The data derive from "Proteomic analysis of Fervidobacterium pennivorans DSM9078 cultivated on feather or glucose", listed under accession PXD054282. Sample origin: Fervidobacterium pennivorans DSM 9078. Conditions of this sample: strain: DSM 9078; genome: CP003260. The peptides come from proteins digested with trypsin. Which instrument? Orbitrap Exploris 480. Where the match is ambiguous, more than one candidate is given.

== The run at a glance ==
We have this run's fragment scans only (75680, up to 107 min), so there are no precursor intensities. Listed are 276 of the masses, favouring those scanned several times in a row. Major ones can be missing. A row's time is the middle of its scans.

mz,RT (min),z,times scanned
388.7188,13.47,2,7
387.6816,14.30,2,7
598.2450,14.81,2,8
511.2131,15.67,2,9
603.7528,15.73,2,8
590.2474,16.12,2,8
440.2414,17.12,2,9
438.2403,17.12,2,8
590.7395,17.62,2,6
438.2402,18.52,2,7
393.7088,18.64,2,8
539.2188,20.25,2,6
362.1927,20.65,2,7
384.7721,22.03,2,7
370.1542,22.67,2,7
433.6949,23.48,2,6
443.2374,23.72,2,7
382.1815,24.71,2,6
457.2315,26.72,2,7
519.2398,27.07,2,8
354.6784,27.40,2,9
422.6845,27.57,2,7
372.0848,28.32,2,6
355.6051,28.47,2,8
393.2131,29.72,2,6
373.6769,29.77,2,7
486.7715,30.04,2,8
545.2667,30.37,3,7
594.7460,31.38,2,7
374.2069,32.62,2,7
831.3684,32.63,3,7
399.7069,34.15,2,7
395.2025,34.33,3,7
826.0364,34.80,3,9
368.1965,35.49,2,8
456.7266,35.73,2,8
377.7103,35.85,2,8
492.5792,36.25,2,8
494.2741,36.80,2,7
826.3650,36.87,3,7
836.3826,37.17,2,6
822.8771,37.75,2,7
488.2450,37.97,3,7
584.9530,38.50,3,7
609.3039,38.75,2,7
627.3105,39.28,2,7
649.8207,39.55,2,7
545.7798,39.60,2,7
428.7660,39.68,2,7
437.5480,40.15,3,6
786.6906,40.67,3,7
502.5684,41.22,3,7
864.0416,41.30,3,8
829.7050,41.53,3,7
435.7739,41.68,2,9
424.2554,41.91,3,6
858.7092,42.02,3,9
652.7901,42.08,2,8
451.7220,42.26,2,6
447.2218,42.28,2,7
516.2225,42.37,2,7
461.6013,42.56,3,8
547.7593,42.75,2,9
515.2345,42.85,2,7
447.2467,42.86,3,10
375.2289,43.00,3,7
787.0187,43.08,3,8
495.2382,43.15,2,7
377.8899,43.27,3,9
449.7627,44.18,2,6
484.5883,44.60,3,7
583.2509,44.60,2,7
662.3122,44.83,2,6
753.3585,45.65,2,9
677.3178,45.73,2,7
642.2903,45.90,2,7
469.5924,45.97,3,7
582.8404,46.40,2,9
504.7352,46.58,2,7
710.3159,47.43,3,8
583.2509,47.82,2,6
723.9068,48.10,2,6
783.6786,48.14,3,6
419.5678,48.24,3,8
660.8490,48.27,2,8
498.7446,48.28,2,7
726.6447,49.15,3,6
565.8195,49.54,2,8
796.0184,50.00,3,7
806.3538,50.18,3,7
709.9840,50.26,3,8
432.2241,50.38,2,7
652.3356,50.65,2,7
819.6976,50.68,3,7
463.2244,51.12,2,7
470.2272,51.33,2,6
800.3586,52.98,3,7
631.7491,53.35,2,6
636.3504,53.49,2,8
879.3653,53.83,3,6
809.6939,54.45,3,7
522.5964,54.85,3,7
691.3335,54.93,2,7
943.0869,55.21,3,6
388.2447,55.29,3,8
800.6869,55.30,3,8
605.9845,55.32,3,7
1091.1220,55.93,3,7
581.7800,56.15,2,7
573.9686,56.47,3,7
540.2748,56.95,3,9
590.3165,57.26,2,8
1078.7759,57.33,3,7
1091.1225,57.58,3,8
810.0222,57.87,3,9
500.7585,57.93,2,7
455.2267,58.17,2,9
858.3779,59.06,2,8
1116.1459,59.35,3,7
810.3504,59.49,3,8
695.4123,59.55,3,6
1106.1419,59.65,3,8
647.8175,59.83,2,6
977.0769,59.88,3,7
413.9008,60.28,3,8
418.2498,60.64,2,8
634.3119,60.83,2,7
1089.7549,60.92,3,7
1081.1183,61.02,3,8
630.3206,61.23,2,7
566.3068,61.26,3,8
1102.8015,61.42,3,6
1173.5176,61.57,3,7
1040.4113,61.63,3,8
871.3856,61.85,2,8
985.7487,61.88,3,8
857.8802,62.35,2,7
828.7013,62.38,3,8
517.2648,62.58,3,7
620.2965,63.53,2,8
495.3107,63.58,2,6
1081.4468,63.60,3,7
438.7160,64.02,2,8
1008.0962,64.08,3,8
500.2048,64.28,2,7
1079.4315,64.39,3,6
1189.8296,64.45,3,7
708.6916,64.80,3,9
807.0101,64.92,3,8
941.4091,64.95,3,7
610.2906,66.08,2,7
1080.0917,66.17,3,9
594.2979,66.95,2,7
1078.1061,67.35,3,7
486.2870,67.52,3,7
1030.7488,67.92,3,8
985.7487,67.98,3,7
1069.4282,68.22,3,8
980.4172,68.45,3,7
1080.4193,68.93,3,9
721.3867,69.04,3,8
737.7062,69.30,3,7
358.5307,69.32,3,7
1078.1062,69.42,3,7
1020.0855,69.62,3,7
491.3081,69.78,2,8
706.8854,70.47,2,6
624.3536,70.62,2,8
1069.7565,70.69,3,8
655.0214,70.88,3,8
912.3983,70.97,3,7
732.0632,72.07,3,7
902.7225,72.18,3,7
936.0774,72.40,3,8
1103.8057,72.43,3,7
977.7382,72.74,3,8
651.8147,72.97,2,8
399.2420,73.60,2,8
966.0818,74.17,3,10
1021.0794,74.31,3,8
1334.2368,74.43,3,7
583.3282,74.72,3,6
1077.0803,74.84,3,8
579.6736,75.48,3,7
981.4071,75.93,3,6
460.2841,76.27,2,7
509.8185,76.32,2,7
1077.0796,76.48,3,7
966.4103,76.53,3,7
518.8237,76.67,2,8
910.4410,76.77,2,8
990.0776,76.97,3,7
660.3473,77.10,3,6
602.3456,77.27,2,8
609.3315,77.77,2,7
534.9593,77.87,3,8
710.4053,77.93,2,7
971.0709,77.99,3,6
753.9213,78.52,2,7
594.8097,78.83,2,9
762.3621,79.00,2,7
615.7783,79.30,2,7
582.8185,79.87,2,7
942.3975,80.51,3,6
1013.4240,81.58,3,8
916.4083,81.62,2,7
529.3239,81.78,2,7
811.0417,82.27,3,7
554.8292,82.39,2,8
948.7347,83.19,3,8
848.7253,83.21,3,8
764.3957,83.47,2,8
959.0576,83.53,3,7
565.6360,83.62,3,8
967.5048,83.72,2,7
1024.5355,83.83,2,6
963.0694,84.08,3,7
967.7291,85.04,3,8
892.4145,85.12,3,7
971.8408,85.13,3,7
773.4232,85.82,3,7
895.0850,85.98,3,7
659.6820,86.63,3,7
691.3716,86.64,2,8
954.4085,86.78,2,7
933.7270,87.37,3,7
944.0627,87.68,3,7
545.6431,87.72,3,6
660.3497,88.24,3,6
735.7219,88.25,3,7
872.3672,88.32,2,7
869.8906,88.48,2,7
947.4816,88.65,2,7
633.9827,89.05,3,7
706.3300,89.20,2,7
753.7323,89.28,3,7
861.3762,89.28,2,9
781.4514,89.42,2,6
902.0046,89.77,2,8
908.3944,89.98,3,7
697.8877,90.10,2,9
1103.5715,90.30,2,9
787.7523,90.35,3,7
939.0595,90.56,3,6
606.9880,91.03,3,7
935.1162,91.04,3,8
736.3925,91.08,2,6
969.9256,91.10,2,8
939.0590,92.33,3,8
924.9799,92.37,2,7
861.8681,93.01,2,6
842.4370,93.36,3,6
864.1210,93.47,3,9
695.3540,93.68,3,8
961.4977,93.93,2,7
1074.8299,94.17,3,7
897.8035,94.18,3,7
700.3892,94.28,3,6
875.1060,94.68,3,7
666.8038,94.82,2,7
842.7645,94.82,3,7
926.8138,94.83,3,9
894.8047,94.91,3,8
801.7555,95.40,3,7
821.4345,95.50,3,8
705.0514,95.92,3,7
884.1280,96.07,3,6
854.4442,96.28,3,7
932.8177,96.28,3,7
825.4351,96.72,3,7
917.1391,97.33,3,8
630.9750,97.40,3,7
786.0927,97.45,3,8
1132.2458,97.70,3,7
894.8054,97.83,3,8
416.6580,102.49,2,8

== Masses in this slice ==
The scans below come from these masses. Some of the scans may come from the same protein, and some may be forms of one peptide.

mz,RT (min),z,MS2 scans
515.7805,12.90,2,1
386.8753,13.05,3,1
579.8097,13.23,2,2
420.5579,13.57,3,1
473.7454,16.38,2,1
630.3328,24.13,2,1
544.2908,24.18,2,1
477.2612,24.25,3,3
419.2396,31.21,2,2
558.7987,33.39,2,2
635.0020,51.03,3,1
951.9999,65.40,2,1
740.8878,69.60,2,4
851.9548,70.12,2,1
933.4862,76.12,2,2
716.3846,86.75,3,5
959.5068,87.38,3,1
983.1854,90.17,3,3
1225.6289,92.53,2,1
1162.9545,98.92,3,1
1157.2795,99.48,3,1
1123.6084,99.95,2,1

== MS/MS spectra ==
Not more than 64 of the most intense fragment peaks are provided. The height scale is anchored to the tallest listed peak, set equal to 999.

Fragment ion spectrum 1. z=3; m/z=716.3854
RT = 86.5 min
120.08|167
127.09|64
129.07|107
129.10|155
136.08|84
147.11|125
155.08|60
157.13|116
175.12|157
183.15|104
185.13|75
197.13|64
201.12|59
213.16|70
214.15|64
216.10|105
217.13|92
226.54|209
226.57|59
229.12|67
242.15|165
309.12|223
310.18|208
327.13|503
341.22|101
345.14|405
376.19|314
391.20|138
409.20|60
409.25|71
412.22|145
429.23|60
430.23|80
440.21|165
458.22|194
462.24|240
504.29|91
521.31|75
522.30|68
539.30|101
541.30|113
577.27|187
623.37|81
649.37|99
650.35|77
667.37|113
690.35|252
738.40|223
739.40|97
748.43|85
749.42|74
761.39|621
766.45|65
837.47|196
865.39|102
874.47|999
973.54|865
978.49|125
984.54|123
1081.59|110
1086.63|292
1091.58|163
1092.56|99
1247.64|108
Proposed peptide: QPVTLQVENGPFVDTIVYK [0.99]
Source protein: ABC-type dipeptide transport system, periplasmic component (Ferpe_1462, H9UDD8)
Interpreted peaks:
* 120.08 = Imm-F
* 129.10 = y1-H2O+
* 136.08 = Imm-Y
* 147.11 = y1+
* 310.18 = y2+
* 341.22 = int(LQV)
* 409.25 = y3+
* 429.23 = int(VDTI)
* 521.31 = b5-H2O+
* 541.30 = y9++
* 623.37 = y5+
* 649.37 = b6-H2O+
* 650.35 = b6-NH3+
* 667.37 = b6+
* 738.40 = y6+
* 748.43 = b7-H2O+
* 749.42 = b7-NH3+
* 766.45 = b7+
* 837.47 = y7+
* 984.54 = y8+
* 1081.59 = y9+

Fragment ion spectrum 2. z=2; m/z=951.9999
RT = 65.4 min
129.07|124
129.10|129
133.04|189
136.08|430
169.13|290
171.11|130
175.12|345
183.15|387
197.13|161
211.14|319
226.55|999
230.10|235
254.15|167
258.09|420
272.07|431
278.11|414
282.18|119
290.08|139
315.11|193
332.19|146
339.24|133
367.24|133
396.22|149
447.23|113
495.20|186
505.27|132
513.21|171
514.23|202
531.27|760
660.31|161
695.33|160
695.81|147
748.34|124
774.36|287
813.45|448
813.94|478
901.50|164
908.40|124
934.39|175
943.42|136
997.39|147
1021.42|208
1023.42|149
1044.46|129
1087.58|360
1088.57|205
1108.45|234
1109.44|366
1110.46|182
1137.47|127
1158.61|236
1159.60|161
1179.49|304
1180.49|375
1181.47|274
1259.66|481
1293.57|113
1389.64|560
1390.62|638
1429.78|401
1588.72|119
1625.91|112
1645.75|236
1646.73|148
Proposed peptide: YNPVGLTAGEAEQLKGQK [0.90]
Source protein: ABC-type dipeptide transport system, periplasmic component (Ferpe_1462, H9UDD8)
Interpreted peaks:
* 129.10 = y1-H2O+
* 136.08 = Imm-Y
* 254.15 = int(PVG)
* 278.11 = b2+
* 332.19 = y3+
* 367.24 = int(PVGL)
* 514.23 = b5-NH3+
* 813.45 = y16++
* 901.50 = y8+
* 1087.58 = y10+
* 1158.61 = y11+
* 1259.66 = y12+
* 1429.78 = y14+
* 1625.91 = y16+

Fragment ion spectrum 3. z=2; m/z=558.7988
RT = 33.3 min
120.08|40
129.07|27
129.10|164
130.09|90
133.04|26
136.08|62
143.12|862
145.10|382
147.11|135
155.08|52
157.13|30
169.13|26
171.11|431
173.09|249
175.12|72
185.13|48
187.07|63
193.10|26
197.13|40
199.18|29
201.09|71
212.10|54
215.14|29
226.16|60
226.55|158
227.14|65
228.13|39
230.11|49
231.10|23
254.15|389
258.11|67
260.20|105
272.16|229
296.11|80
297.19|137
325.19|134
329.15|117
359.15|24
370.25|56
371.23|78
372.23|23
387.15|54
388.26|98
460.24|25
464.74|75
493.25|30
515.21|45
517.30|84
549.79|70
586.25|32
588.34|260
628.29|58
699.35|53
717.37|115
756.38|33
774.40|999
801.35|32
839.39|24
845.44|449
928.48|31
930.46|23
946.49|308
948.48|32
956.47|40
Proposed peptide: GLTAGEAEQLK [0.99]
Source protein: ABC-type dipeptide transport system, periplasmic component (Ferpe_1462, H9UDD8)
Interpreted peaks:
* 129.07 = int(AG)
* 129.10 = y1-H2O+
* 130.09 = y1-NH3+
* 143.12 = a2+
* 145.10 = int(TA-CO)
* 147.11 = y1+
* 155.08 = int(TA-H2O)
* 171.11 = b2+
* 173.09 = int(TA)
* 187.07 = int(GE)
* 197.13 = int(LT-H2O)
* 201.09 = int(EA)
* 212.10 = int(TAG-H2O)
* 215.14 = int(LT)
* 230.11 = int(TAG)
* 254.15 = b3-H2O+
* 258.11 = int(EQ)
* 260.20 = y2+
* 272.16 = b3+
* 325.19 = b4-H2O+
* 329.15 = int(AEQ)
* 370.25 = y3-H2O+
* 371.23 = y3-NH3+
* 387.15 = int(GEAE)
* 388.26 = y3+
* 464.74 = y9-H2O++
* 517.30 = y4+
* 549.79 = prec-H2O++
* 588.34 = y5+
* 717.37 = y6+
* 774.40 = y7+
* 839.39 = b9-H2O+
* 845.44 = y8+
* 928.48 = y9-H2O+
* 946.49 = y9+

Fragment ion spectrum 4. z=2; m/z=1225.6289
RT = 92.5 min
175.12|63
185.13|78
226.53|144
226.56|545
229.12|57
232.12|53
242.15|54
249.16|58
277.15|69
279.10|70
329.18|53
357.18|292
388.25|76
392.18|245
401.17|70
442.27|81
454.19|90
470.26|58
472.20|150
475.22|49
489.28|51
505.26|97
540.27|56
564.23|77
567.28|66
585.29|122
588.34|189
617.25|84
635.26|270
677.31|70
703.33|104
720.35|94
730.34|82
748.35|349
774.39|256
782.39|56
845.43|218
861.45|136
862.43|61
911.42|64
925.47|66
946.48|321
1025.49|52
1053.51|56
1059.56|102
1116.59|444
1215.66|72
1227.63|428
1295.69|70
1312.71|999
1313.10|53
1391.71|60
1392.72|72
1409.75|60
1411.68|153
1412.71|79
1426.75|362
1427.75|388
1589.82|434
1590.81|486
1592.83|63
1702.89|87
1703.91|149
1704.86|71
Relative to scan 3, this peptide measures about 1333.66 Da heavier. The peaks in common include scan 3's y3+, y5+, y7+, y8+ and y9+.
Proposed peptide: IAGDIDYIYNPVGLTAGEAEQLK [0.99]
Source protein: ABC-type dipeptide transport system, periplasmic component (Ferpe_1462, H9UDD8)
Interpreted peaks:
* 185.13 = b2+
* 229.12 = int(DI)
* 242.15 = b3+
* 249.16 = int(YI-CO)
* 277.15 = int(YI)
* 279.10 = int(DY)
* 329.18 = a4+
* 357.18 = b4+
* 388.25 = y3+
* 392.18 = int(IDY)
* 401.17 = int(GDID)
* 442.27 = a5+
* 470.26 = b5+
* 505.26 = int(IDYI)
* 567.28 = b6-H2O+
* 585.29 = b6+
* 588.34 = y5+
* 720.35 = a7+
* 730.34 = b7-H2O+
* 748.35 = b7+
* 774.39 = y7+
* 845.43 = y8+
* 946.48 = y9+
* 1059.56 = y10+
* 1116.59 = y11+
* 1215.66 = y12+
* 1295.69 = y13-NH3+
* 1312.71 = y13+
* 1426.75 = y14+
* 1427.75 = y14+ iso1
* 1589.82 = y15+
* 1590.81 = y15+ iso1
* 1702.89 = y16+
* 1703.91 = y16+ iso1

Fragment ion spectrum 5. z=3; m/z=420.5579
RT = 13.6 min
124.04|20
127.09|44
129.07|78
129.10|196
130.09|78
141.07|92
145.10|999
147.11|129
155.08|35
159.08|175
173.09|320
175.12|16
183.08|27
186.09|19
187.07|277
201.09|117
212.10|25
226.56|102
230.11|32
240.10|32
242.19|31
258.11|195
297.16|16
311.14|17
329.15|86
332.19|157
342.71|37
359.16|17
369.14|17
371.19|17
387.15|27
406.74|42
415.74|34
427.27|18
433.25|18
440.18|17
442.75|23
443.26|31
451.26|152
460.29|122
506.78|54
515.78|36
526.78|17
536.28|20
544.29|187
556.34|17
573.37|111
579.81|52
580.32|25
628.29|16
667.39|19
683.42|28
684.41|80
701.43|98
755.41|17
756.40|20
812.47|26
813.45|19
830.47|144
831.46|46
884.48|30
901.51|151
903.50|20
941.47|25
Proposed peptide: TAGEAEQLKGQK [0.99]
Source protein: ABC-type dipeptide transport system, periplasmic component (Ferpe_1462, H9UDD8)
Interpreted peaks:
* 129.07 = int(AG)
* 129.10 = y1-H2O+
* 130.09 = y1-NH3+
* 145.10 = a2+
* 147.11 = y1+
* 155.08 = b2-H2O+
* 159.08 = int(GE-CO)
* 173.09 = b2+
* 183.08 = int(EA-H2O)
* 186.09 = int(GQ)
* 187.07 = int(GE)
* 201.09 = int(EA)
* 212.10 = b3-H2O+
* 230.11 = b3+
* 240.10 = int(EQ-H2O)
* 242.19 = int(LK)
* 258.11 = int(EQ)
* 311.14 = int(AEQ-H2O)
* 329.15 = int(AEQ)
* 332.19 = y3+
* 342.71 = y6-NH3++
* 359.16 = b4+
* 371.19 = int(EQL)
* 387.15 = int(GEAE)
* 406.74 = y7-H2O++
* 415.74 = y7++
* 427.27 = int(QLKG)
* 442.75 = y8-NH3++
* 443.26 = y4-NH3+
* 451.26 = y8++
* 460.29 = y4+
* 506.78 = y9-H2O++
* 515.78 = y9++
* 544.29 = y10++
* 573.37 = y5+
* 579.81 = y11++
* 684.41 = y6-NH3+
* 701.43 = y6+
* 812.47 = y7-H2O+
* 813.45 = y7-NH3+
* 830.47 = y7+
* 884.48 = y8-NH3+
* 901.51 = y8+

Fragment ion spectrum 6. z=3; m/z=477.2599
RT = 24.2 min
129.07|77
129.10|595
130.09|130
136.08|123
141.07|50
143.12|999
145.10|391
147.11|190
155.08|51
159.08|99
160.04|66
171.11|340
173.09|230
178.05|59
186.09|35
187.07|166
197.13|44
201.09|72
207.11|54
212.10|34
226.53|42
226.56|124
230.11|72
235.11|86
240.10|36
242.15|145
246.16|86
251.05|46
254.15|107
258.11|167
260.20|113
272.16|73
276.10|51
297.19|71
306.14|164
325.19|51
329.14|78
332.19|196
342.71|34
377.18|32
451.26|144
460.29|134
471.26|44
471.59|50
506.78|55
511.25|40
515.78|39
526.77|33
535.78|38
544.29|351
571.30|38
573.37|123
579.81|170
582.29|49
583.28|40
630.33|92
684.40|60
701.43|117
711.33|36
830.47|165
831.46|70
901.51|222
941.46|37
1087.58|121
Compared with scan 5, this peptide measures about 170.11 Da heavier. Recurring here: scan 5's y5+, y6+, y7+, y8+, y8++, y9++, y10++ and y11++.
Proposed peptide: GLTAGEAEQLKGQK [0.99]
Source protein: ABC-type dipeptide transport system, periplasmic component (Ferpe_1462, H9UDD8)
Interpreted peaks:
* 129.07 = int(AG)
* 129.10 = y1-H2O+
* 130.09 = y1-NH3+
* 143.12 = a2+
* 145.10 = int(TA-CO)
* 147.11 = y1+
* 155.08 = int(TA-H2O)
* 159.08 = int(GE-CO)
* 171.11 = b2+
* 173.09 = int(TA)
* 186.09 = int(GQ)
* 187.07 = int(GE)
* 201.09 = int(EA)
* 212.10 = int(TAG-H2O)
* 230.11 = int(TAG)
* 240.10 = int(EQ-H2O)
* 242.15 = int(QL)
* 254.15 = b3-H2O+
* 258.11 = int(EQ)
* 272.16 = b3+
* 325.19 = b4-H2O+
* 329.14 = int(AEQ)
* 332.19 = y3+
* 342.71 = y6-NH3++
* 451.26 = y8++
* 460.29 = y4+
* 471.26 = prec-H2O+++
* 471.59 = prec-H2O+++ iso1
* 506.78 = y9-H2O++
* 511.25 = b6-H2O+
* 515.78 = y9++
* 535.78 = y10-NH3++
* 544.29 = y10++
* 571.30 = y11-NH3++
* 573.37 = y5+
* 579.81 = y11++
* 582.29 = b7-H2O+
* 630.33 = y12++
* 684.40 = y6-NH3+
* 701.43 = y6+
* 711.33 = b8-H2O+
* 830.47 = y7+
* 901.51 = y8+
* 1087.58 = y10+

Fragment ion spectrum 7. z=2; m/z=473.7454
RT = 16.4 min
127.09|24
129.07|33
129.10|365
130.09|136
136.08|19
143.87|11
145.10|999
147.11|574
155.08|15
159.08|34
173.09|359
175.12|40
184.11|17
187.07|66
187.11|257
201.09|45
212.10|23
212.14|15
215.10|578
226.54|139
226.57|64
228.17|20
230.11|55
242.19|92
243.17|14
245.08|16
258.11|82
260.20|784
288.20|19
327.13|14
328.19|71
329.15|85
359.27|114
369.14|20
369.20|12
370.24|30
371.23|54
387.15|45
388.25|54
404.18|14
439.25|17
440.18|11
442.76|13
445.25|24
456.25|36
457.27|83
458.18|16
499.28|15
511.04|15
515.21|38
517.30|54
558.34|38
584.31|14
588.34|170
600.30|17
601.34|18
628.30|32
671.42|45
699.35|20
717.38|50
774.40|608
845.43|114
Compared with scan 3, this peptide measures about 170.11 Da lighter. The peaks in common include scan 3's y1+, y2+, y3+, y4+, y5+, y6+, y7+ and y8+.
Proposed peptide: TAGEAEQLK [0.99]
Source protein: ABC-type dipeptide transport system, periplasmic component (Ferpe_1462, H9UDD8)
Interpreted peaks:
* 129.07 = int(AG)
* 129.10 = y1-H2O+
* 130.09 = y1-NH3+
* 145.10 = a2+
* 147.11 = y1+
* 155.08 = b2-H2O+
* 173.09 = b2+
* 201.09 = int(EA)
* 212.10 = b3-H2O+
* 230.11 = b3+
* 242.19 = y2-H2O+
* 243.17 = y2-NH3+
* 258.11 = int(EQ)
* 260.20 = y2+
* 329.15 = int(AEQ)
* 370.24 = y3-H2O+
* 371.23 = y3-NH3+
* 387.15 = int(GEAE)
* 388.25 = y3+
* 458.18 = int(EAEQ)
* 517.30 = y4+
* 588.34 = y5+
* 717.38 = y6+
* 774.40 = y7+
* 845.43 = y8+

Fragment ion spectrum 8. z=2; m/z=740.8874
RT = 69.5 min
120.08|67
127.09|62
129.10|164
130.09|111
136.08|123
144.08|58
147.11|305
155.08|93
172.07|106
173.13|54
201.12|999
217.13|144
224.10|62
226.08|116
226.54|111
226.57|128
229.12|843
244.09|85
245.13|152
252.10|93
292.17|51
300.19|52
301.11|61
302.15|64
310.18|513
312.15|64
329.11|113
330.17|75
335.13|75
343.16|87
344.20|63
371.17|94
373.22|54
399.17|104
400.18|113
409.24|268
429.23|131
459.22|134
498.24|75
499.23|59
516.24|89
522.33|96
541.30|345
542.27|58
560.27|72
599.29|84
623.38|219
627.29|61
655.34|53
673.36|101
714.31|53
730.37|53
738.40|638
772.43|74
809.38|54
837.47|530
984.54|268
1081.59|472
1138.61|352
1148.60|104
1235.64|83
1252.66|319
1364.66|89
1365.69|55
Relative to scan 1, this peptide measures about 666.37 Da lighter. The peaks in common include that scan's y2+, y3+, y5+, y6+, y7+, y8+, y9+ and y9++.
Proposed peptide: VENGPFVDTIVYK [0.99]
Source protein: ABC-type dipeptide transport system, periplasmic component (Ferpe_1462, H9UDD8)
Interpreted peaks:
* 120.08 = Imm-F
* 127.09 = int(GP-CO)
* 129.10 = y1-H2O+
* 130.09 = y1-NH3+
* 136.08 = Imm-Y
* 144.08 = int(NG-CO)
* 147.11 = y1+
* 155.08 = int(GP)
* 172.07 = int(NG)
* 201.12 = a2+
* 217.13 = int(PF-CO)
* 226.08 = int(EN-H2O)
* 229.12 = b2+
* 244.09 = int(EN)
* 245.13 = int(PF)
* 292.17 = y2-H2O+
* 301.11 = int(ENG)
* 302.15 = int(GPF)
* 310.18 = y2+
* 312.15 = int(DTI-H2O)
* 330.17 = int(DTI)
* 343.16 = b3+
* 344.20 = int(PFV)
* 400.18 = b4+
* 409.24 = y3+
* 429.23 = int(VDTI)
* 459.22 = int(PFVD)
* 522.33 = y4+
* 541.30 = y9++
* 560.27 = int(PFVDT)
* 623.38 = y5+
* 673.36 = int(PFVDTI)
* 738.40 = y6+
* 837.47 = y7+
* 984.54 = y8+
* 1081.59 = y9+
* 1138.61 = y10+
* 1235.64 = y11-NH3+
* 1252.66 = y11+
* 1364.66 = y12-NH3+

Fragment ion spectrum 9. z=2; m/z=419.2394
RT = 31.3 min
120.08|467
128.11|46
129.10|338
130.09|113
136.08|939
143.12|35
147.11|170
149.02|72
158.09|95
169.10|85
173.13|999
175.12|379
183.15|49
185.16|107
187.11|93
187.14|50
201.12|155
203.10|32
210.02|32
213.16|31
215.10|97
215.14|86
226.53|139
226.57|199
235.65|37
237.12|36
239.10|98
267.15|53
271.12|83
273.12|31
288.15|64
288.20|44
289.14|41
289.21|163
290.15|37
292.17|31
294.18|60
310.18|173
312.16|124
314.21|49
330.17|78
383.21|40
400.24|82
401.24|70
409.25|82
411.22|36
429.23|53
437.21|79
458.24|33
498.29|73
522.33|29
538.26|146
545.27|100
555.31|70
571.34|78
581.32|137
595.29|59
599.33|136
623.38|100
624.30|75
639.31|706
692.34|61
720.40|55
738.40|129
Against scan 8, this peptide measures about 643.30 Da lighter. Recurring here: that scan's y1+, y2+, y3+, y4+, y5+ and y6+.
Proposed peptide: VDTIVYK [0.95]
Source protein: ABC-type dipeptide transport system, periplasmic component (Ferpe_1462, H9UDD8)
Interpreted peaks:
* 129.10 = y1-H2O+
* 130.09 = y1-NH3+
* 136.08 = Imm-Y
* 147.11 = y1+
* 187.11 = a2+
* 215.10 = b2+
* 292.17 = y2-H2O+
* 310.18 = y2+
* 312.16 = int(DTI-H2O)
* 330.17 = int(DTI)
* 409.25 = y3+
* 429.23 = b4+
* 522.33 = y4+
* 623.38 = y5+
* 720.40 = y6-H2O+
* 738.40 = y6+

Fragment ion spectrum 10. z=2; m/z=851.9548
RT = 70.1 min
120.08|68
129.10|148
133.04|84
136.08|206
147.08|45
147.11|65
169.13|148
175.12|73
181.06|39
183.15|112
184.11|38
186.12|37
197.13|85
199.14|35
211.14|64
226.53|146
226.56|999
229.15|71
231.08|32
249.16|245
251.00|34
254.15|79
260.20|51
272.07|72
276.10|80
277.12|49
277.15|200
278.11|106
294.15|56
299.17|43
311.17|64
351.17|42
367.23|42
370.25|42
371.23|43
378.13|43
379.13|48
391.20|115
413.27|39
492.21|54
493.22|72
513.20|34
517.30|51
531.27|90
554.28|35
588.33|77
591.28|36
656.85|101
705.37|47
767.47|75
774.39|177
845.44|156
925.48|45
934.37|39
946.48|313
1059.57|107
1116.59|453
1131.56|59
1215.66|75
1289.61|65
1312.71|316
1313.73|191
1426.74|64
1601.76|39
Relative to scan 3, this peptide measures about 586.31 Da heavier. Recurring here: scan 3's y1+, y2+, y4+, y5+, y7+, y8+ and y9+.
Proposed peptide: IYNPVGLTAGEAEQLK [0.99]
Source protein: ABC-type dipeptide transport system, periplasmic component (Ferpe_1462, H9UDD8)
Interpreted peaks:
* 129.10 = y1-H2O+
* 136.08 = Imm-Y
* 147.11 = y1+
* 169.13 = int(PV-CO)
* 197.13 = int(PV)
* 249.16 = a2+
* 254.15 = int(PVG)
* 260.20 = y2+
* 277.15 = b2+
* 278.11 = int(YN)
* 311.17 = int(NPV)
* 367.23 = int(PVGL)
* 370.25 = y3-H2O+
* 371.23 = y3-NH3+
* 391.20 = b3+
* 517.30 = y4+
* 588.33 = y5+
* 656.85 = y13++
* 705.37 = y14-NH3++
* 774.39 = y7+
* 845.44 = y8+
* 946.48 = y9+
* 1059.57 = y10+
* 1116.59 = y11+
* 1215.66 = y12+
* 1312.71 = y13+
* 1426.74 = y14+

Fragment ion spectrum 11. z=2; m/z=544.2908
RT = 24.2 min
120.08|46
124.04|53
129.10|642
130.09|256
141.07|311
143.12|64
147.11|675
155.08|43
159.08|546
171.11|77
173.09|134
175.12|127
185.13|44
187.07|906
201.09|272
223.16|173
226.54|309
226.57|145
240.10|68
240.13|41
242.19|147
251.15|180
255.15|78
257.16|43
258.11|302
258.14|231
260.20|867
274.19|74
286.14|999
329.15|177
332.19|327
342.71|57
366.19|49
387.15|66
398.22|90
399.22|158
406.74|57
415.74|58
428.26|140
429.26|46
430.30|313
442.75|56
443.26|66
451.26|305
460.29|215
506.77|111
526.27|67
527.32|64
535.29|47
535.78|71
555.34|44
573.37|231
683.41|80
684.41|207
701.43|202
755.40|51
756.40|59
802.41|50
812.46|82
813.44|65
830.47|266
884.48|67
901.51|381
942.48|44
Against scan 5, this peptide measures about 172.08 Da lighter. Recurring here: that scan's y3+, y4+, y5+, y6+, y7+, y7++, y8+ and y8++. Shifted by that mass: scan 5's b4+ to 187.07 (b2+ here).
Proposed peptide: GEAEQLKGQK [0.99]
Source protein: ABC-type dipeptide transport system, periplasmic component (Ferpe_1462, H9UDD8)
Interpreted peaks:
* 129.10 = y1-H2O+
* 130.09 = y1-NH3+
* 147.11 = y1+
* 159.08 = a2+
* 173.09 = int(EA-CO)
* 187.07 = b2+
* 201.09 = int(EA)
* 240.10 = b3-H2O+
* 242.19 = int(LK)
* 257.16 = y2-H2O+
* 258.11 = b3+
* 258.14 = y2-NH3+
* 329.15 = int(AEQ)
* 332.19 = y3+
* 342.71 = y6-NH3++
* 387.15 = b4+
* 406.74 = y7-H2O++
* 415.74 = y7++
* 442.75 = y8-NH3++
* 443.26 = y4-NH3+
* 451.26 = y8++
* 460.29 = y4+
* 506.77 = y9-H2O++
* 535.29 = prec-H2O++
* 535.78 = prec-NH3++
* 573.37 = y5+
* 684.41 = y6-NH3+
* 701.43 = y6+
* 756.40 = b7+
* 812.46 = y7-H2O+
* 813.44 = y7-NH3+
* 830.47 = y7+
* 884.48 = y8-NH3+
* 901.51 = y8+

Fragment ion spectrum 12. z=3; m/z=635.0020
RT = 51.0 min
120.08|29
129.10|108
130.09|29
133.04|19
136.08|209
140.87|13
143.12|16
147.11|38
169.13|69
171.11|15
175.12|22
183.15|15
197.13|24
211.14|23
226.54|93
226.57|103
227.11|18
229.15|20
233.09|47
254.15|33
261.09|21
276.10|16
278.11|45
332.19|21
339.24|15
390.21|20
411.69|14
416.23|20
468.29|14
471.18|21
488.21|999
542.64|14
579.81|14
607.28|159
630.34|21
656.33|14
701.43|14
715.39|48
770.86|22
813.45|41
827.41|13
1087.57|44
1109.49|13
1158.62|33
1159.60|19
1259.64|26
The same neutral mass as scan 2, at another charge, but 14 min earlier. Recurring here: that scan's b2+, y3+, y10+, y11+ and y16++.
Proposed peptide: YNPVGLTAGEAEQLKGQK [0.90]
Source protein: ABC-type dipeptide transport system, periplasmic component (Ferpe_1462, H9UDD8)
Interpreted peaks:
* 129.10 = y1-H2O+
* 130.09 = y1-NH3+
* 136.08 = Imm-Y
* 147.11 = y1+
* 254.15 = int(PVG)
* 261.09 = b2-NH3+
* 278.11 = b2+
* 332.19 = y3+
* 542.64 = y16+++
* 579.81 = y11++
* 630.34 = y12++
* 701.43 = y6+
* 715.39 = y14++
* 813.45 = y16++
* 1087.57 = y10+
* 1158.62 = y11+

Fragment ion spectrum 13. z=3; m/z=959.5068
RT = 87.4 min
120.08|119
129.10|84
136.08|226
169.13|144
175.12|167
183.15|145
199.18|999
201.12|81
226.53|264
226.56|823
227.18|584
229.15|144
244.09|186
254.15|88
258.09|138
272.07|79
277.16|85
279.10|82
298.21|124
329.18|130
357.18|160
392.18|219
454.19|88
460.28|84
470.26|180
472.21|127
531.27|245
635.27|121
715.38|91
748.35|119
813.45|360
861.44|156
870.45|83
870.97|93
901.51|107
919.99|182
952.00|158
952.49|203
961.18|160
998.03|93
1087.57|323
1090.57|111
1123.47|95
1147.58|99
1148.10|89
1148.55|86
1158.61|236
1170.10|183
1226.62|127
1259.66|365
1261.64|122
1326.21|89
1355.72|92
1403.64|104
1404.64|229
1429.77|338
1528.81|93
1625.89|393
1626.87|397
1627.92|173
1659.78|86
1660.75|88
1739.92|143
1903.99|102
Against scan 2, the neutral mass is about 973.51 Da heavier. Recurring here: scan 2's y8+, y10+, y11+, y12+, y14+, y16+ and y16++.
Proposed peptide: LIAGDIDYIYNPVGLTAGEAEQLKGQK [0.99]
Source protein: ABC-type dipeptide transport system, periplasmic component (Ferpe_1462, H9UDD8)
Interpreted peaks:
* 129.10 = y1-H2O+
* 136.08 = Imm-Y
* 199.18 = a2+
* 227.18 = b2+
* 244.09 = int(AGD)
* 254.15 = int(PVG)
* 277.16 = int(YI)
* 279.10 = int(DY)
* 298.21 = b3+
* 357.18 = int(IAGD)
* 392.18 = int(IDY)
* 460.28 = y4+
* 470.26 = b5+
* 715.38 = y14++
* 813.45 = y16++
* 861.44 = b8+
* 870.45 = y17++
* 901.51 = y8+
* 952.00 = y18++
* 952.49 = y18++ iso1
* 1087.57 = y10+
* 1147.58 = y21++
* 1158.61 = y11+
* 1259.66 = y12+
* 1261.64 = y23++
* 1355.72 = y13-NH3+
* 1429.77 = y14+
* 1528.81 = y15+
* 1625.89 = y16+
* 1739.92 = y17+

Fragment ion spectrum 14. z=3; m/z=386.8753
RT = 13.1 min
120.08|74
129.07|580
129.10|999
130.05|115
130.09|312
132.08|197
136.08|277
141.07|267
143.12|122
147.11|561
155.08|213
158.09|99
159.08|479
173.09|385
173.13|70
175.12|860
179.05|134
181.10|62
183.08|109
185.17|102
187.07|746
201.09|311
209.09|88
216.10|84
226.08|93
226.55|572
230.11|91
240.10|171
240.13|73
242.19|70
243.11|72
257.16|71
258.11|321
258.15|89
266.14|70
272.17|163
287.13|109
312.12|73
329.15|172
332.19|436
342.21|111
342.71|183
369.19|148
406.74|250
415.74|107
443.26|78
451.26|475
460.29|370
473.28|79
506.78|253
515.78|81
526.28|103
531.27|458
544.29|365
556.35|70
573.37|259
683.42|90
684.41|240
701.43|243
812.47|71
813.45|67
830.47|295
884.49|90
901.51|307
Against scan 11, this peptide measures about 71.04 Da heavier. The peaks in common include that scan's y3+, y4+, y5+, y6+, y7+, y7++, y8+ and y8++. Shifted by that mass: scan 11's b2+ to 258.11 (b3+ here), b3+ to 329.15 (b4+ here).
Proposed peptide: AGEAEQLKGQK [0.99]
Source protein: ABC-type dipeptide transport system, periplasmic component (Ferpe_1462, H9UDD8)
Interpreted peaks:
* 129.07 = b2+
* 129.10 = y1-H2O+
* 130.09 = y1-NH3+
* 147.11 = y1+
* 159.08 = int(GE-CO)
* 173.09 = int(EA-CO)
* 183.08 = int(EA-H2O)
* 187.07 = int(GE)
* 201.09 = int(EA)
* 230.11 = a3+
* 240.10 = b3-H2O+
* 242.19 = int(LK)
* 257.16 = y2-H2O+
* 258.11 = b3+
* 258.15 = y2-NH3+
* 329.15 = b4+
* 332.19 = y3+
* 342.71 = y6-NH3++
* 406.74 = y7-H2O++
* 415.74 = y7++
* 443.26 = y4-NH3+
* 451.26 = y8++
* 460.29 = y4+
* 506.78 = y9-H2O++
* 515.78 = y9++
* 544.29 = y10++
* 556.35 = y5-NH3+
* 573.37 = y5+
* 684.41 = y6-NH3+
* 701.43 = y6+
* 812.47 = y7-H2O+
* 813.45 = y7-NH3+
* 830.47 = y7+
* 884.49 = y8-NH3+
* 901.51 = y8+

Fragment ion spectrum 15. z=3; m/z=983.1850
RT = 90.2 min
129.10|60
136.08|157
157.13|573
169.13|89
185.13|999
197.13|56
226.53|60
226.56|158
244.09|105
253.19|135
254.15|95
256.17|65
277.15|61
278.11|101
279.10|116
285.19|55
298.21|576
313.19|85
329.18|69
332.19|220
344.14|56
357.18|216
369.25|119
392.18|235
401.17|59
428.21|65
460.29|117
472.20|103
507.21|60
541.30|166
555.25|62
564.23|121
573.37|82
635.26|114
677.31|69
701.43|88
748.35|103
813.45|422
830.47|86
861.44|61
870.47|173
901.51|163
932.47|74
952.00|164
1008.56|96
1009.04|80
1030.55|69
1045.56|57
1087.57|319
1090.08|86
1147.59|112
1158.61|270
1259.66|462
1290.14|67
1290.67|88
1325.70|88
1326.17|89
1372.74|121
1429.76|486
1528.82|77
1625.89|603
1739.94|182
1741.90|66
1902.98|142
Compared with scan 13, the neutral mass is about 71.03 Da heavier. The peaks in common include that scan's y14+, y15+, y16+, y16++, y17+, y17++, y18++ and y21++. Shifted by that mass: that scan's b2+ to 298.21 (b3+ here), b3+ to 369.25 (b4+ here), b5+ to 541.30 (b6+ here), b8+ to 932.47 (b9+ here).
Proposed peptide: ALIAGDIDYIYNPVGLTAGEAEQLKGQK [0.99]
Source protein: ABC-type dipeptide transport system, periplasmic component (Ferpe_1462, H9UDD8)
Interpreted peaks:
* 129.10 = y1-H2O+
* 136.08 = Imm-Y
* 157.13 = a2+
* 169.13 = int(PV-CO)
* 185.13 = b2+
* 197.13 = int(PV)
* 244.09 = int(AGD)
* 254.15 = int(PVG)
* 277.15 = int(YI)
* 278.11 = int(YN)
* 279.10 = int(DY)
* 298.21 = b3+
* 332.19 = y3+
* 344.14 = int(DID)
* 357.18 = int(IAGD)
* 369.25 = b4+
* 392.18 = int(IDY)
* 401.17 = int(GDID)
* 460.29 = y4+
* 507.21 = int(DIDY)
* 541.30 = b6+
* 555.25 = int(DYIY)
* 573.37 = y5+
* 701.43 = y6+
* 813.45 = y16++
* 830.47 = y7+
* 870.47 = y17++
* 901.51 = y8+
* 932.47 = b9+
* 952.00 = y18++
* 1030.55 = y9+
* 1045.56 = b10+
* 1087.57 = y10+
* 1090.08 = y20++
* 1147.59 = y21++
* 1158.61 = y11+
* 1259.66 = y12+
* 1290.14 = y24++
* 1372.74 = y13+
* 1429.76 = y14+
* 1528.82 = y15+
* 1625.89 = y16+
* 1739.94 = y17+
* 1902.98 = y18+

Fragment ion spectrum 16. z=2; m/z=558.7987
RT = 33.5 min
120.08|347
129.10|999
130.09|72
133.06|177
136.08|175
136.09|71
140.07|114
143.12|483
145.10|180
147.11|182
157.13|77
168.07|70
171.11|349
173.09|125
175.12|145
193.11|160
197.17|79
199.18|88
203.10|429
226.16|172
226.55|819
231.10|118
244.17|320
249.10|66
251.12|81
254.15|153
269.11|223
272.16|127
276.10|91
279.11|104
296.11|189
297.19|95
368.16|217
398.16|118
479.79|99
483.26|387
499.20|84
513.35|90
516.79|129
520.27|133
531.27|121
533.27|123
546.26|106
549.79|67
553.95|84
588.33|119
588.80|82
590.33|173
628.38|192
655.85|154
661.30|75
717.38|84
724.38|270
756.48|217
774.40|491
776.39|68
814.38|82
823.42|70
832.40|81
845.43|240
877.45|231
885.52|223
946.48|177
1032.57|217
The same precursor as scan 3 and at about the same time. The peaks in common include scan 3's b2+, b3+, y1+, y5+, y6+, y7+, y8+ and y9+.
Proposed peptide: GLTAGEAEQLK [0.99]
Source protein: ABC-type dipeptide transport system, periplasmic component (Ferpe_1462, H9UDD8)
Interpreted peaks:
* 129.10 = y1-H2O+
* 130.09 = y1-NH3+
* 143.12 = a2+
* 147.11 = y1+
* 171.11 = b2+
* 244.17 = a3+
* 254.15 = b3-H2O+
* 272.16 = b3+
* 549.79 = prec-H2O++
* 588.33 = y5+
* 717.38 = y6+
* 774.40 = y7+
* 845.43 = y8+
* 946.48 = y9+

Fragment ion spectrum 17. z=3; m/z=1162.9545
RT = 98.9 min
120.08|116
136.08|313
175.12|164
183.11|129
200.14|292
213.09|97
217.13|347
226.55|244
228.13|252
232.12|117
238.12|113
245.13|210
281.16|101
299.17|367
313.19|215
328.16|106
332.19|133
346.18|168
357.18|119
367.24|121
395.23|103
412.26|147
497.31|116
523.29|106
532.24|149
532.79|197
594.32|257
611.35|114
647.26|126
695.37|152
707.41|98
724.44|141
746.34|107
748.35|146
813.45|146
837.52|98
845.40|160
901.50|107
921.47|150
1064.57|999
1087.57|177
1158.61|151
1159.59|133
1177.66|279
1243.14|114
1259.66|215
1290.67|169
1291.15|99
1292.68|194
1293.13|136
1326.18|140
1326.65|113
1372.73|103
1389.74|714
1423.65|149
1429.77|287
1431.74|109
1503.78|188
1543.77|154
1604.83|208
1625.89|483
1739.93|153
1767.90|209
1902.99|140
Relative to scan 15, this peptide measures about 539.31 Da heavier. Recurring here: scan 15's y11+, y12+, y13+, y14+, y16+, y16++, y17+ and y18+. Moved by the same mass: that scan's b2+ to 724.44 (b7+ here), b3+ to 837.52 (b8+ here).
Proposed peptide: QVAIQALIAGDIDYIYNPVGLTAGEAEQLKGQK [0.99]
Source protein: ABC-type dipeptide transport system, periplasmic component (Ferpe_1462, H9UDD8)
Interpreted peaks:
* 136.08 = Imm-Y
* 200.14 = a2+
* 228.13 = b2+
* 281.16 = b3-H2O+
* 299.17 = b3+
* 313.19 = int(AIQ)
* 332.19 = y3+
* 357.18 = int(IAGD)
* 367.24 = int(PVGL)
* 395.23 = b4-NH3+
* 412.26 = b4+
* 523.29 = b5-NH3+
* 594.32 = b6-NH3+
* 611.35 = b6+
* 707.41 = b7-NH3+
* 724.44 = b7+
* 813.45 = y16++
* 837.52 = b8+
* 901.50 = y8+
* 1087.57 = y10+
* 1158.61 = y11+
* 1259.66 = y12+
* 1372.73 = y13+
* 1429.77 = y14+
* 1625.89 = y16+
* 1739.93 = y17+
* 1902.99 = y18+

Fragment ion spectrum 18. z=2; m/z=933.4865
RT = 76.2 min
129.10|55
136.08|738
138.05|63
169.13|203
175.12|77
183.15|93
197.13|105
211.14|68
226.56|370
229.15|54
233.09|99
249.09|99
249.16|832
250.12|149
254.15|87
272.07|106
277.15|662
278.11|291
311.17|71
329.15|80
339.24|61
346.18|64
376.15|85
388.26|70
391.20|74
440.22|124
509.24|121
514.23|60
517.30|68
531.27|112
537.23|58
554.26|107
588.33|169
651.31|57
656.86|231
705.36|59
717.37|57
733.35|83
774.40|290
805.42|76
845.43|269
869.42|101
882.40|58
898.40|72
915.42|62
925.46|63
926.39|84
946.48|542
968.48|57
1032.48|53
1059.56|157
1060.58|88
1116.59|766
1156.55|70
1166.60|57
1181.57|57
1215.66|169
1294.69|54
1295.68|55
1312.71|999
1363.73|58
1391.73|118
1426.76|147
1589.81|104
Compared with scan 10, this peptide measures about 163.06 Da heavier. The peaks in common include that scan's y8+, y9+, y10+, y11+, y12+, y13+, y13++ and y14+. Moved by the same mass: that scan's b2+ to 440.22 (b3+ here), b3+ to 554.26 (b4+ here).
Proposed peptide: YIYNPVGLTAGEAEQLK [0.99]
Source protein: ABC-type dipeptide transport system, periplasmic component (Ferpe_1462, H9UDD8)
Interpreted peaks:
* 129.10 = y1-H2O+
* 136.08 = Imm-Y
* 169.13 = int(PV-CO)
* 197.13 = int(PV)
* 249.16 = a2+
* 250.12 = int(YN-CO)
* 254.15 = int(PVG)
* 277.15 = b2+
* 278.11 = int(YN)
* 311.17 = int(NPV)
* 388.26 = y3+
* 391.20 = int(IYN)
* 440.22 = b3+
* 517.30 = y4+
* 537.23 = b4-NH3+
* 554.26 = b4+
* 588.33 = y5+
* 651.31 = b5+
* 656.86 = y13++
* 705.36 = y14-NH3++
* 717.37 = y6+
* 733.35 = b6-NH3+
* 774.40 = y7+
* 845.43 = y8+
* 946.48 = y9+
* 1059.56 = y10+
* 1116.59 = y11+
* 1215.66 = y12+
* 1294.69 = y13-H2O+
* 1295.68 = y13-NH3+
* 1312.71 = y13+
* 1426.76 = y14+
* 1589.81 = y15+

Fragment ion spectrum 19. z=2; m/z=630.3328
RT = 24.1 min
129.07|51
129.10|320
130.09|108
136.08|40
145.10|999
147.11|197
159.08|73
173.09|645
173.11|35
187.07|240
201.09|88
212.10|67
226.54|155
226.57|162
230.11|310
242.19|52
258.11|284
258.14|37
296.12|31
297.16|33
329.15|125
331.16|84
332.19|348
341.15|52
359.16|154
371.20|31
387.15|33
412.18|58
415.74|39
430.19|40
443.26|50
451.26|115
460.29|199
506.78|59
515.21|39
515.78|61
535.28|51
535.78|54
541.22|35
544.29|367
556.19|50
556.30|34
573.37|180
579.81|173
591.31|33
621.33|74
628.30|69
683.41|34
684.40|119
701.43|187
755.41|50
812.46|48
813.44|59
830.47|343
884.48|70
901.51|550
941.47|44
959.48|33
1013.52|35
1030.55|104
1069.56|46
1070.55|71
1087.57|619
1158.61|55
Same neutral mass as scan 5, at another charge, but 11 min later. The peaks in common include scan 5's y6+, y7+, y7++, y8+, y8++, y9++, y10++ and y11++.
Proposed peptide: TAGEAEQLKGQK [0.99]
Source protein: ABC-type dipeptide transport system, periplasmic component (Ferpe_1462, H9UDD8)
Interpreted peaks:
* 129.07 = int(AG)
* 129.10 = y1-H2O+
* 130.09 = y1-NH3+
* 145.10 = a2+
* 147.11 = y1+
* 159.08 = int(GE-CO)
* 173.09 = b2+
* 187.07 = int(GE)
* 201.09 = int(EA)
* 212.10 = b3-H2O+
* 230.11 = b3+
* 242.19 = int(LK)
* 258.11 = int(EQ)
* 258.14 = y2-NH3+
* 329.15 = int(AEQ)
* 331.16 = a4+
* 332.19 = y3+
* 341.15 = b4-H2O+
* 359.16 = b4+
* 371.20 = int(EQL)
* 387.15 = int(GEAE)
* 412.18 = b5-H2O+
* 415.74 = y7++
* 430.19 = b5+
* 443.26 = y4-NH3+
* 451.26 = y8++
* 460.29 = y4+
* 506.78 = y9-H2O++
* 515.78 = y9++
* 535.28 = y10-H2O++
* 535.78 = y10-NH3++
* 541.22 = b6-H2O+
* 544.29 = y10++
* 573.37 = y5+
* 579.81 = y11++
* 621.33 = prec-H2O++
* 684.40 = y6-NH3+
* 701.43 = y6+
* 812.46 = y7-H2O+
* 813.44 = y7-NH3+
* 830.47 = y7+
* 884.48 = y8-NH3+
* 901.51 = y8+
* 1013.52 = y9-NH3+
* 1030.55 = y9+
* 1069.56 = y10-H2O+
* 1070.55 = y10-NH3+
* 1087.57 = y10+
* 1158.61 = y11+

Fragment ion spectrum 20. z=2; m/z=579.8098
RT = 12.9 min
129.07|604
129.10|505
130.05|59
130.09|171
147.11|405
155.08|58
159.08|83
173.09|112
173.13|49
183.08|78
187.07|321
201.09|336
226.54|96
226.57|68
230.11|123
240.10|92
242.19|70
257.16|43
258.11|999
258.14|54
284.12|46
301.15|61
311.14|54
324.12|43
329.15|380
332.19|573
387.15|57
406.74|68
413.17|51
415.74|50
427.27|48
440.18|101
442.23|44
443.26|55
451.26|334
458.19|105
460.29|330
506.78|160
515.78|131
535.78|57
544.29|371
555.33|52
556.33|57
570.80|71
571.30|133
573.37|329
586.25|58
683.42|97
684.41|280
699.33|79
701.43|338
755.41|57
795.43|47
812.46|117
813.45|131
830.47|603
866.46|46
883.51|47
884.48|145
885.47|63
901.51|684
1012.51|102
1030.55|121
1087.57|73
The same neutral mass as scan 14, at another charge and at about the same time. Shared peaks include scan 14's y5+, y6+, y7+, y7++, y8+, y8++, y9++ and y10++.
Proposed peptide: AGEAEQLKGQK [0.99]
Source protein: ABC-type dipeptide transport system, periplasmic component (Ferpe_1462, H9UDD8)
Interpreted peaks:
* 129.07 = b2+
* 129.10 = y1-H2O+
* 130.09 = y1-NH3+
* 147.11 = y1+
* 159.08 = int(GE-CO)
* 173.09 = int(EA-CO)
* 183.08 = int(EA-H2O)
* 187.07 = int(GE)
* 201.09 = int(EA)
* 230.11 = a3+
* 240.10 = b3-H2O+
* 242.19 = int(LK)
* 257.16 = y2-H2O+
* 258.11 = b3+
* 258.14 = y2-NH3+
* 301.15 = a4+
* 311.14 = b4-H2O+
* 329.15 = b4+
* 332.19 = y3+
* 387.15 = int(GEAE)
* 406.74 = y7-H2O++
* 415.74 = y7++
* 427.27 = int(QLKG)
* 440.18 = b5-H2O+
* 442.23 = int(AEQL)
* 443.26 = y4-NH3+
* 451.26 = y8++
* 458.19 = b5+
* 460.29 = y4+
* 506.78 = y9-H2O++
* 515.78 = y9++
* 535.78 = y10-NH3++
* 544.29 = y10++
* 570.80 = prec-H2O++
* 571.30 = prec-NH3++
* 573.37 = y5+
* 586.25 = b6+
* 684.41 = y6-NH3+
* 699.33 = b7+
* 701.43 = y6+
* 812.46 = y7-H2O+
* 813.45 = y7-NH3+
* 830.47 = y7+
* 883.51 = y8-H2O+
* 884.48 = y8-NH3+
* 901.51 = y8+
* 1012.51 = b10+
* 1030.55 = y9+

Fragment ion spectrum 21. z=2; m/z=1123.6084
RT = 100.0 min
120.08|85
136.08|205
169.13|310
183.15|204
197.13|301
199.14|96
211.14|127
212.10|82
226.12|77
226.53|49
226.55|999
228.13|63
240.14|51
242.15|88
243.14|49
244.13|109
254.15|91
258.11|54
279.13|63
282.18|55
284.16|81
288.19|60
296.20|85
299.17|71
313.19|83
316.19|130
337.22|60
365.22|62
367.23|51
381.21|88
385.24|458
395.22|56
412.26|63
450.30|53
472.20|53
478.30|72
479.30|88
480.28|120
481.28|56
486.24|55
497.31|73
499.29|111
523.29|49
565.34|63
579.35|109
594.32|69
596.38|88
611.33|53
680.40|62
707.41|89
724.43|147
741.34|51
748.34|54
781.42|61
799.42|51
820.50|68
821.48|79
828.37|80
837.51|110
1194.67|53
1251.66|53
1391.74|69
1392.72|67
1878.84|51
Against scan 17, the neutral mass is about 1240.64 Da lighter. Recurring here: scan 17's b2+, b3+, b4+, b7+ and b8+. Shifted by that mass: that scan's y17+ to 499.29 (y5+ here).
Proposed peptide: QVAIQALIAGDIDYIYNPVGL [0.90]
Source protein: ABC-type dipeptide transport system, periplasmic component (Ferpe_1462, H9UDD8)
Interpreted peaks:
* 136.08 = Imm-Y
* 228.13 = b2+
* 242.15 = int(IAG)
* 254.15 = int(PVG)
* 288.19 = y3+
* 299.17 = b3+
* 313.19 = int(AIQ)
* 367.23 = y4-H2O+
* 385.24 = y4+
* 395.22 = b4-NH3+
* 412.26 = b4+
* 499.29 = y5+
* 523.29 = b5-NH3+
* 594.32 = b6-NH3+
* 707.41 = b7-NH3+
* 724.43 = b7+
* 820.50 = b8-NH3+
* 837.51 = b8+

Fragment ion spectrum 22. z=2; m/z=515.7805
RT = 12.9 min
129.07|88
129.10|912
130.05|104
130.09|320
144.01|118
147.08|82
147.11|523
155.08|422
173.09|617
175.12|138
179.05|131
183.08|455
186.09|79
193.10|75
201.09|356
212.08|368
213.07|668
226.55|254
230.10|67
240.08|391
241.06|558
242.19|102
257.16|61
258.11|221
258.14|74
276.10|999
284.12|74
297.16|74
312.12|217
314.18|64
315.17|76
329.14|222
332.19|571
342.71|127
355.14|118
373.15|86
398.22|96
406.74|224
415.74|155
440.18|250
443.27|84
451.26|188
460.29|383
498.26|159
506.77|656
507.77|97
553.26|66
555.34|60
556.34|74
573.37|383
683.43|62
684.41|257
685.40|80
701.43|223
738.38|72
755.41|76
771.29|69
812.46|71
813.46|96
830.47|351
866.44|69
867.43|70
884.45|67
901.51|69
Compared with scan 11, the neutral mass is about 57.02 Da lighter. Shared peaks include scan 11's y3+, y4+, y5+, y6+, y7+, y7++, y8+ and y8++. Shifted by that mass: scan 11's b3+ to 201.09 (b2+ here).
Proposed peptide: EAEQLKGQK [0.99]
Source protein: ABC-type dipeptide transport system, periplasmic component (Ferpe_1462, H9UDD8)
Interpreted peaks:
* 129.10 = y1-H2O+
* 130.09 = y1-NH3+
* 147.11 = y1+
* 173.09 = a2+
* 183.08 = b2-H2O+
* 186.09 = int(GQ)
* 201.09 = b2+
* 242.19 = int(LK)
* 257.16 = y2-H2O+
* 258.11 = int(EQ)
* 258.14 = y2-NH3+
* 312.12 = b3-H2O+
* 314.18 = y3-H2O+
* 315.17 = y3-NH3+
* 329.14 = int(AEQ)
* 332.19 = y3+
* 342.71 = y6-NH3++
* 406.74 = y7-H2O++
* 415.74 = y7++
* 440.18 = b4-H2O+
* 443.27 = y4-NH3+
* 451.26 = y8++
* 460.29 = y4+
* 506.77 = prec-H2O++
* 553.26 = b5-H2O+
* 556.34 = y5-NH3+
* 573.37 = y5+
* 684.41 = y6-NH3+
* 701.43 = y6+
* 738.38 = b7-H2O+
* 812.46 = y7-H2O+
* 830.47 = y7+
* 866.44 = b8-H2O+
* 867.43 = b8-H2O+ iso1
* 884.45 = b8+
* 901.51 = y8+

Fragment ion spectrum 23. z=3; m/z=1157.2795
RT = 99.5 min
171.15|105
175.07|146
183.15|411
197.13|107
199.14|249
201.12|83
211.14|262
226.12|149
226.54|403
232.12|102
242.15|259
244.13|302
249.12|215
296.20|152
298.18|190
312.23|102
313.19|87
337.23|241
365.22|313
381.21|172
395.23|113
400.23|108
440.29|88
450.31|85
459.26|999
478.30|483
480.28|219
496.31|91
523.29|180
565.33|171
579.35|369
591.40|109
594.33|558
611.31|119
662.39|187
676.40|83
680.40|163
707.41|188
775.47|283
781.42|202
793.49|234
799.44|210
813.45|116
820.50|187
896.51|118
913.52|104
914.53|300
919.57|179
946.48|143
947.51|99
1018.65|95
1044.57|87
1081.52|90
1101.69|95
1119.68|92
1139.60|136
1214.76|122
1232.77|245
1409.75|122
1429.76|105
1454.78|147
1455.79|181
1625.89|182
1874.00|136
Compared with scan 17, this peptide measures about 17.03 Da lighter. The peaks in common include scan 17's y14+, y16+ and y16++. Shifted by that mass: scan 17's b4+ to 395.23, b6+ to 594.33, b7+ to 707.41, b8+ to 820.50.
Proposed peptide: (pyro)-QVAIQALIAGDIDYIYNPVGLTAGEAEQLKGQK [0.90]
Source protein: ABC-type dipeptide transport system, periplasmic component (Ferpe_1462, H9UDD8)
Interpreted peaks:
* 395.23 = b4+
* 523.29 = b5+
* 594.33 = b6+
* 707.41 = b7+
* 813.45 = y16++
* 820.50 = b8+
* 1429.76 = y14+
* 1454.78 = b14+
* 1455.79 = b14+ iso1
* 1625.89 = y16+

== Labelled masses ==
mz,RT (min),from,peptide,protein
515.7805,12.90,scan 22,EAEQLKGQK,"ABC-type dipeptide transport system, periplasmic component (H9UDD8)"
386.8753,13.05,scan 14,AGEAEQLKGQK,"ABC-type dipeptide transport system, periplasmic component (H9UDD8)"
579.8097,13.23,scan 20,AGEAEQLKGQK,"ABC-type dipeptide transport system, periplasmic component (H9UDD8)"
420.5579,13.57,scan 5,TAGEAEQLKGQK,"ABC-type dipeptide transport system, periplasmic component (H9UDD8)"
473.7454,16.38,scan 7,TAGEAEQLK,"ABC-type dipeptide transport system, periplasmic component (H9UDD8)"
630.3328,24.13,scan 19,TAGEAEQLKGQK,"ABC-type dipeptide transport system, periplasmic component (H9UDD8)"
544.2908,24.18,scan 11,GEAEQLKGQK,"ABC-type dipeptide transport system, periplasmic component (H9UDD8)"
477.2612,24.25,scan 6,GLTAGEAEQLKGQK,"ABC-type dipeptide transport system, periplasmic component (H9UDD8)"
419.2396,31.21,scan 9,VDTIVYK,"ABC-type dipeptide transport system, periplasmic component (H9UDD8)"
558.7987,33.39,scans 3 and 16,GLTAGEAEQLK,"ABC-type dipeptide transport system, periplasmic component (H9UDD8)"
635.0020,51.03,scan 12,YNPVGLTAGEAEQLKGQK,"ABC-type dipeptide transport system, periplasmic component (H9UDD8)"
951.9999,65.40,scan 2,YNPVGLTAGEAEQLKGQK,"ABC-type dipeptide transport system, periplasmic component (H9UDD8)"
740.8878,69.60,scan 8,VENGPFVDTIVYK,"ABC-type dipeptide transport system, periplasmic component (H9UDD8)"
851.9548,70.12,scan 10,IYNPVGLTAGEAEQLK,"ABC-type dipeptide transport system, periplasmic component (H9UDD8)"
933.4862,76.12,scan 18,YIYNPVGLTAGEAEQLK,"ABC-type dipeptide transport system, periplasmic component (H9UDD8)"
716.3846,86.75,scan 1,QPVTLQVENGPFVDTIVYK,"ABC-type dipeptide transport system, periplasmic component (H9UDD8)"
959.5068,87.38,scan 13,LIAGDIDYIYNPVGLTAGEAEQLKGQK,"ABC-type dipeptide transport system, periplasmic component (H9UDD8)"
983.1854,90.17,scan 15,ALIAGDIDYIYNPVGLTAGEAEQLKGQK,"ABC-type dipeptide transport system, periplasmic component (H9UDD8)"
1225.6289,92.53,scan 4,IAGDIDYIYNPVGLTAGEAEQLK,"ABC-type dipeptide transport system, periplasmic component (H9UDD8)"
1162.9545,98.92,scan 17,QVAIQALIAGDIDYIYNPVGLTAGEAEQLKGQK,"ABC-type dipeptide transport system, periplasmic component (H9UDD8)"
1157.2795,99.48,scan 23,(pyro)-QVAIQALIAGDIDYIYNPVGLTAGEAEQLKGQK,"ABC-type dipeptide transport system, periplasmic component (H9UDD8)"
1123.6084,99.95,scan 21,QVAIQALIAGDIDYIYNPVGL,"ABC-type dipeptide transport system, periplasmic component (H9UDD8)"

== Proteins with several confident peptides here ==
- Scans 1, 2, 3, 4, 5, 6, 7, 8, 9, 10, 11, 12, 13, 14, 15, 16, 17, 18, 19, 20, 21, 22 and 23: 18 peptides of ABC-type dipeptide transport system, periplasmic component (Ferpe_1462, H9UDD8). These scans cover residues 253-271 and 277-309 of its 604 residues.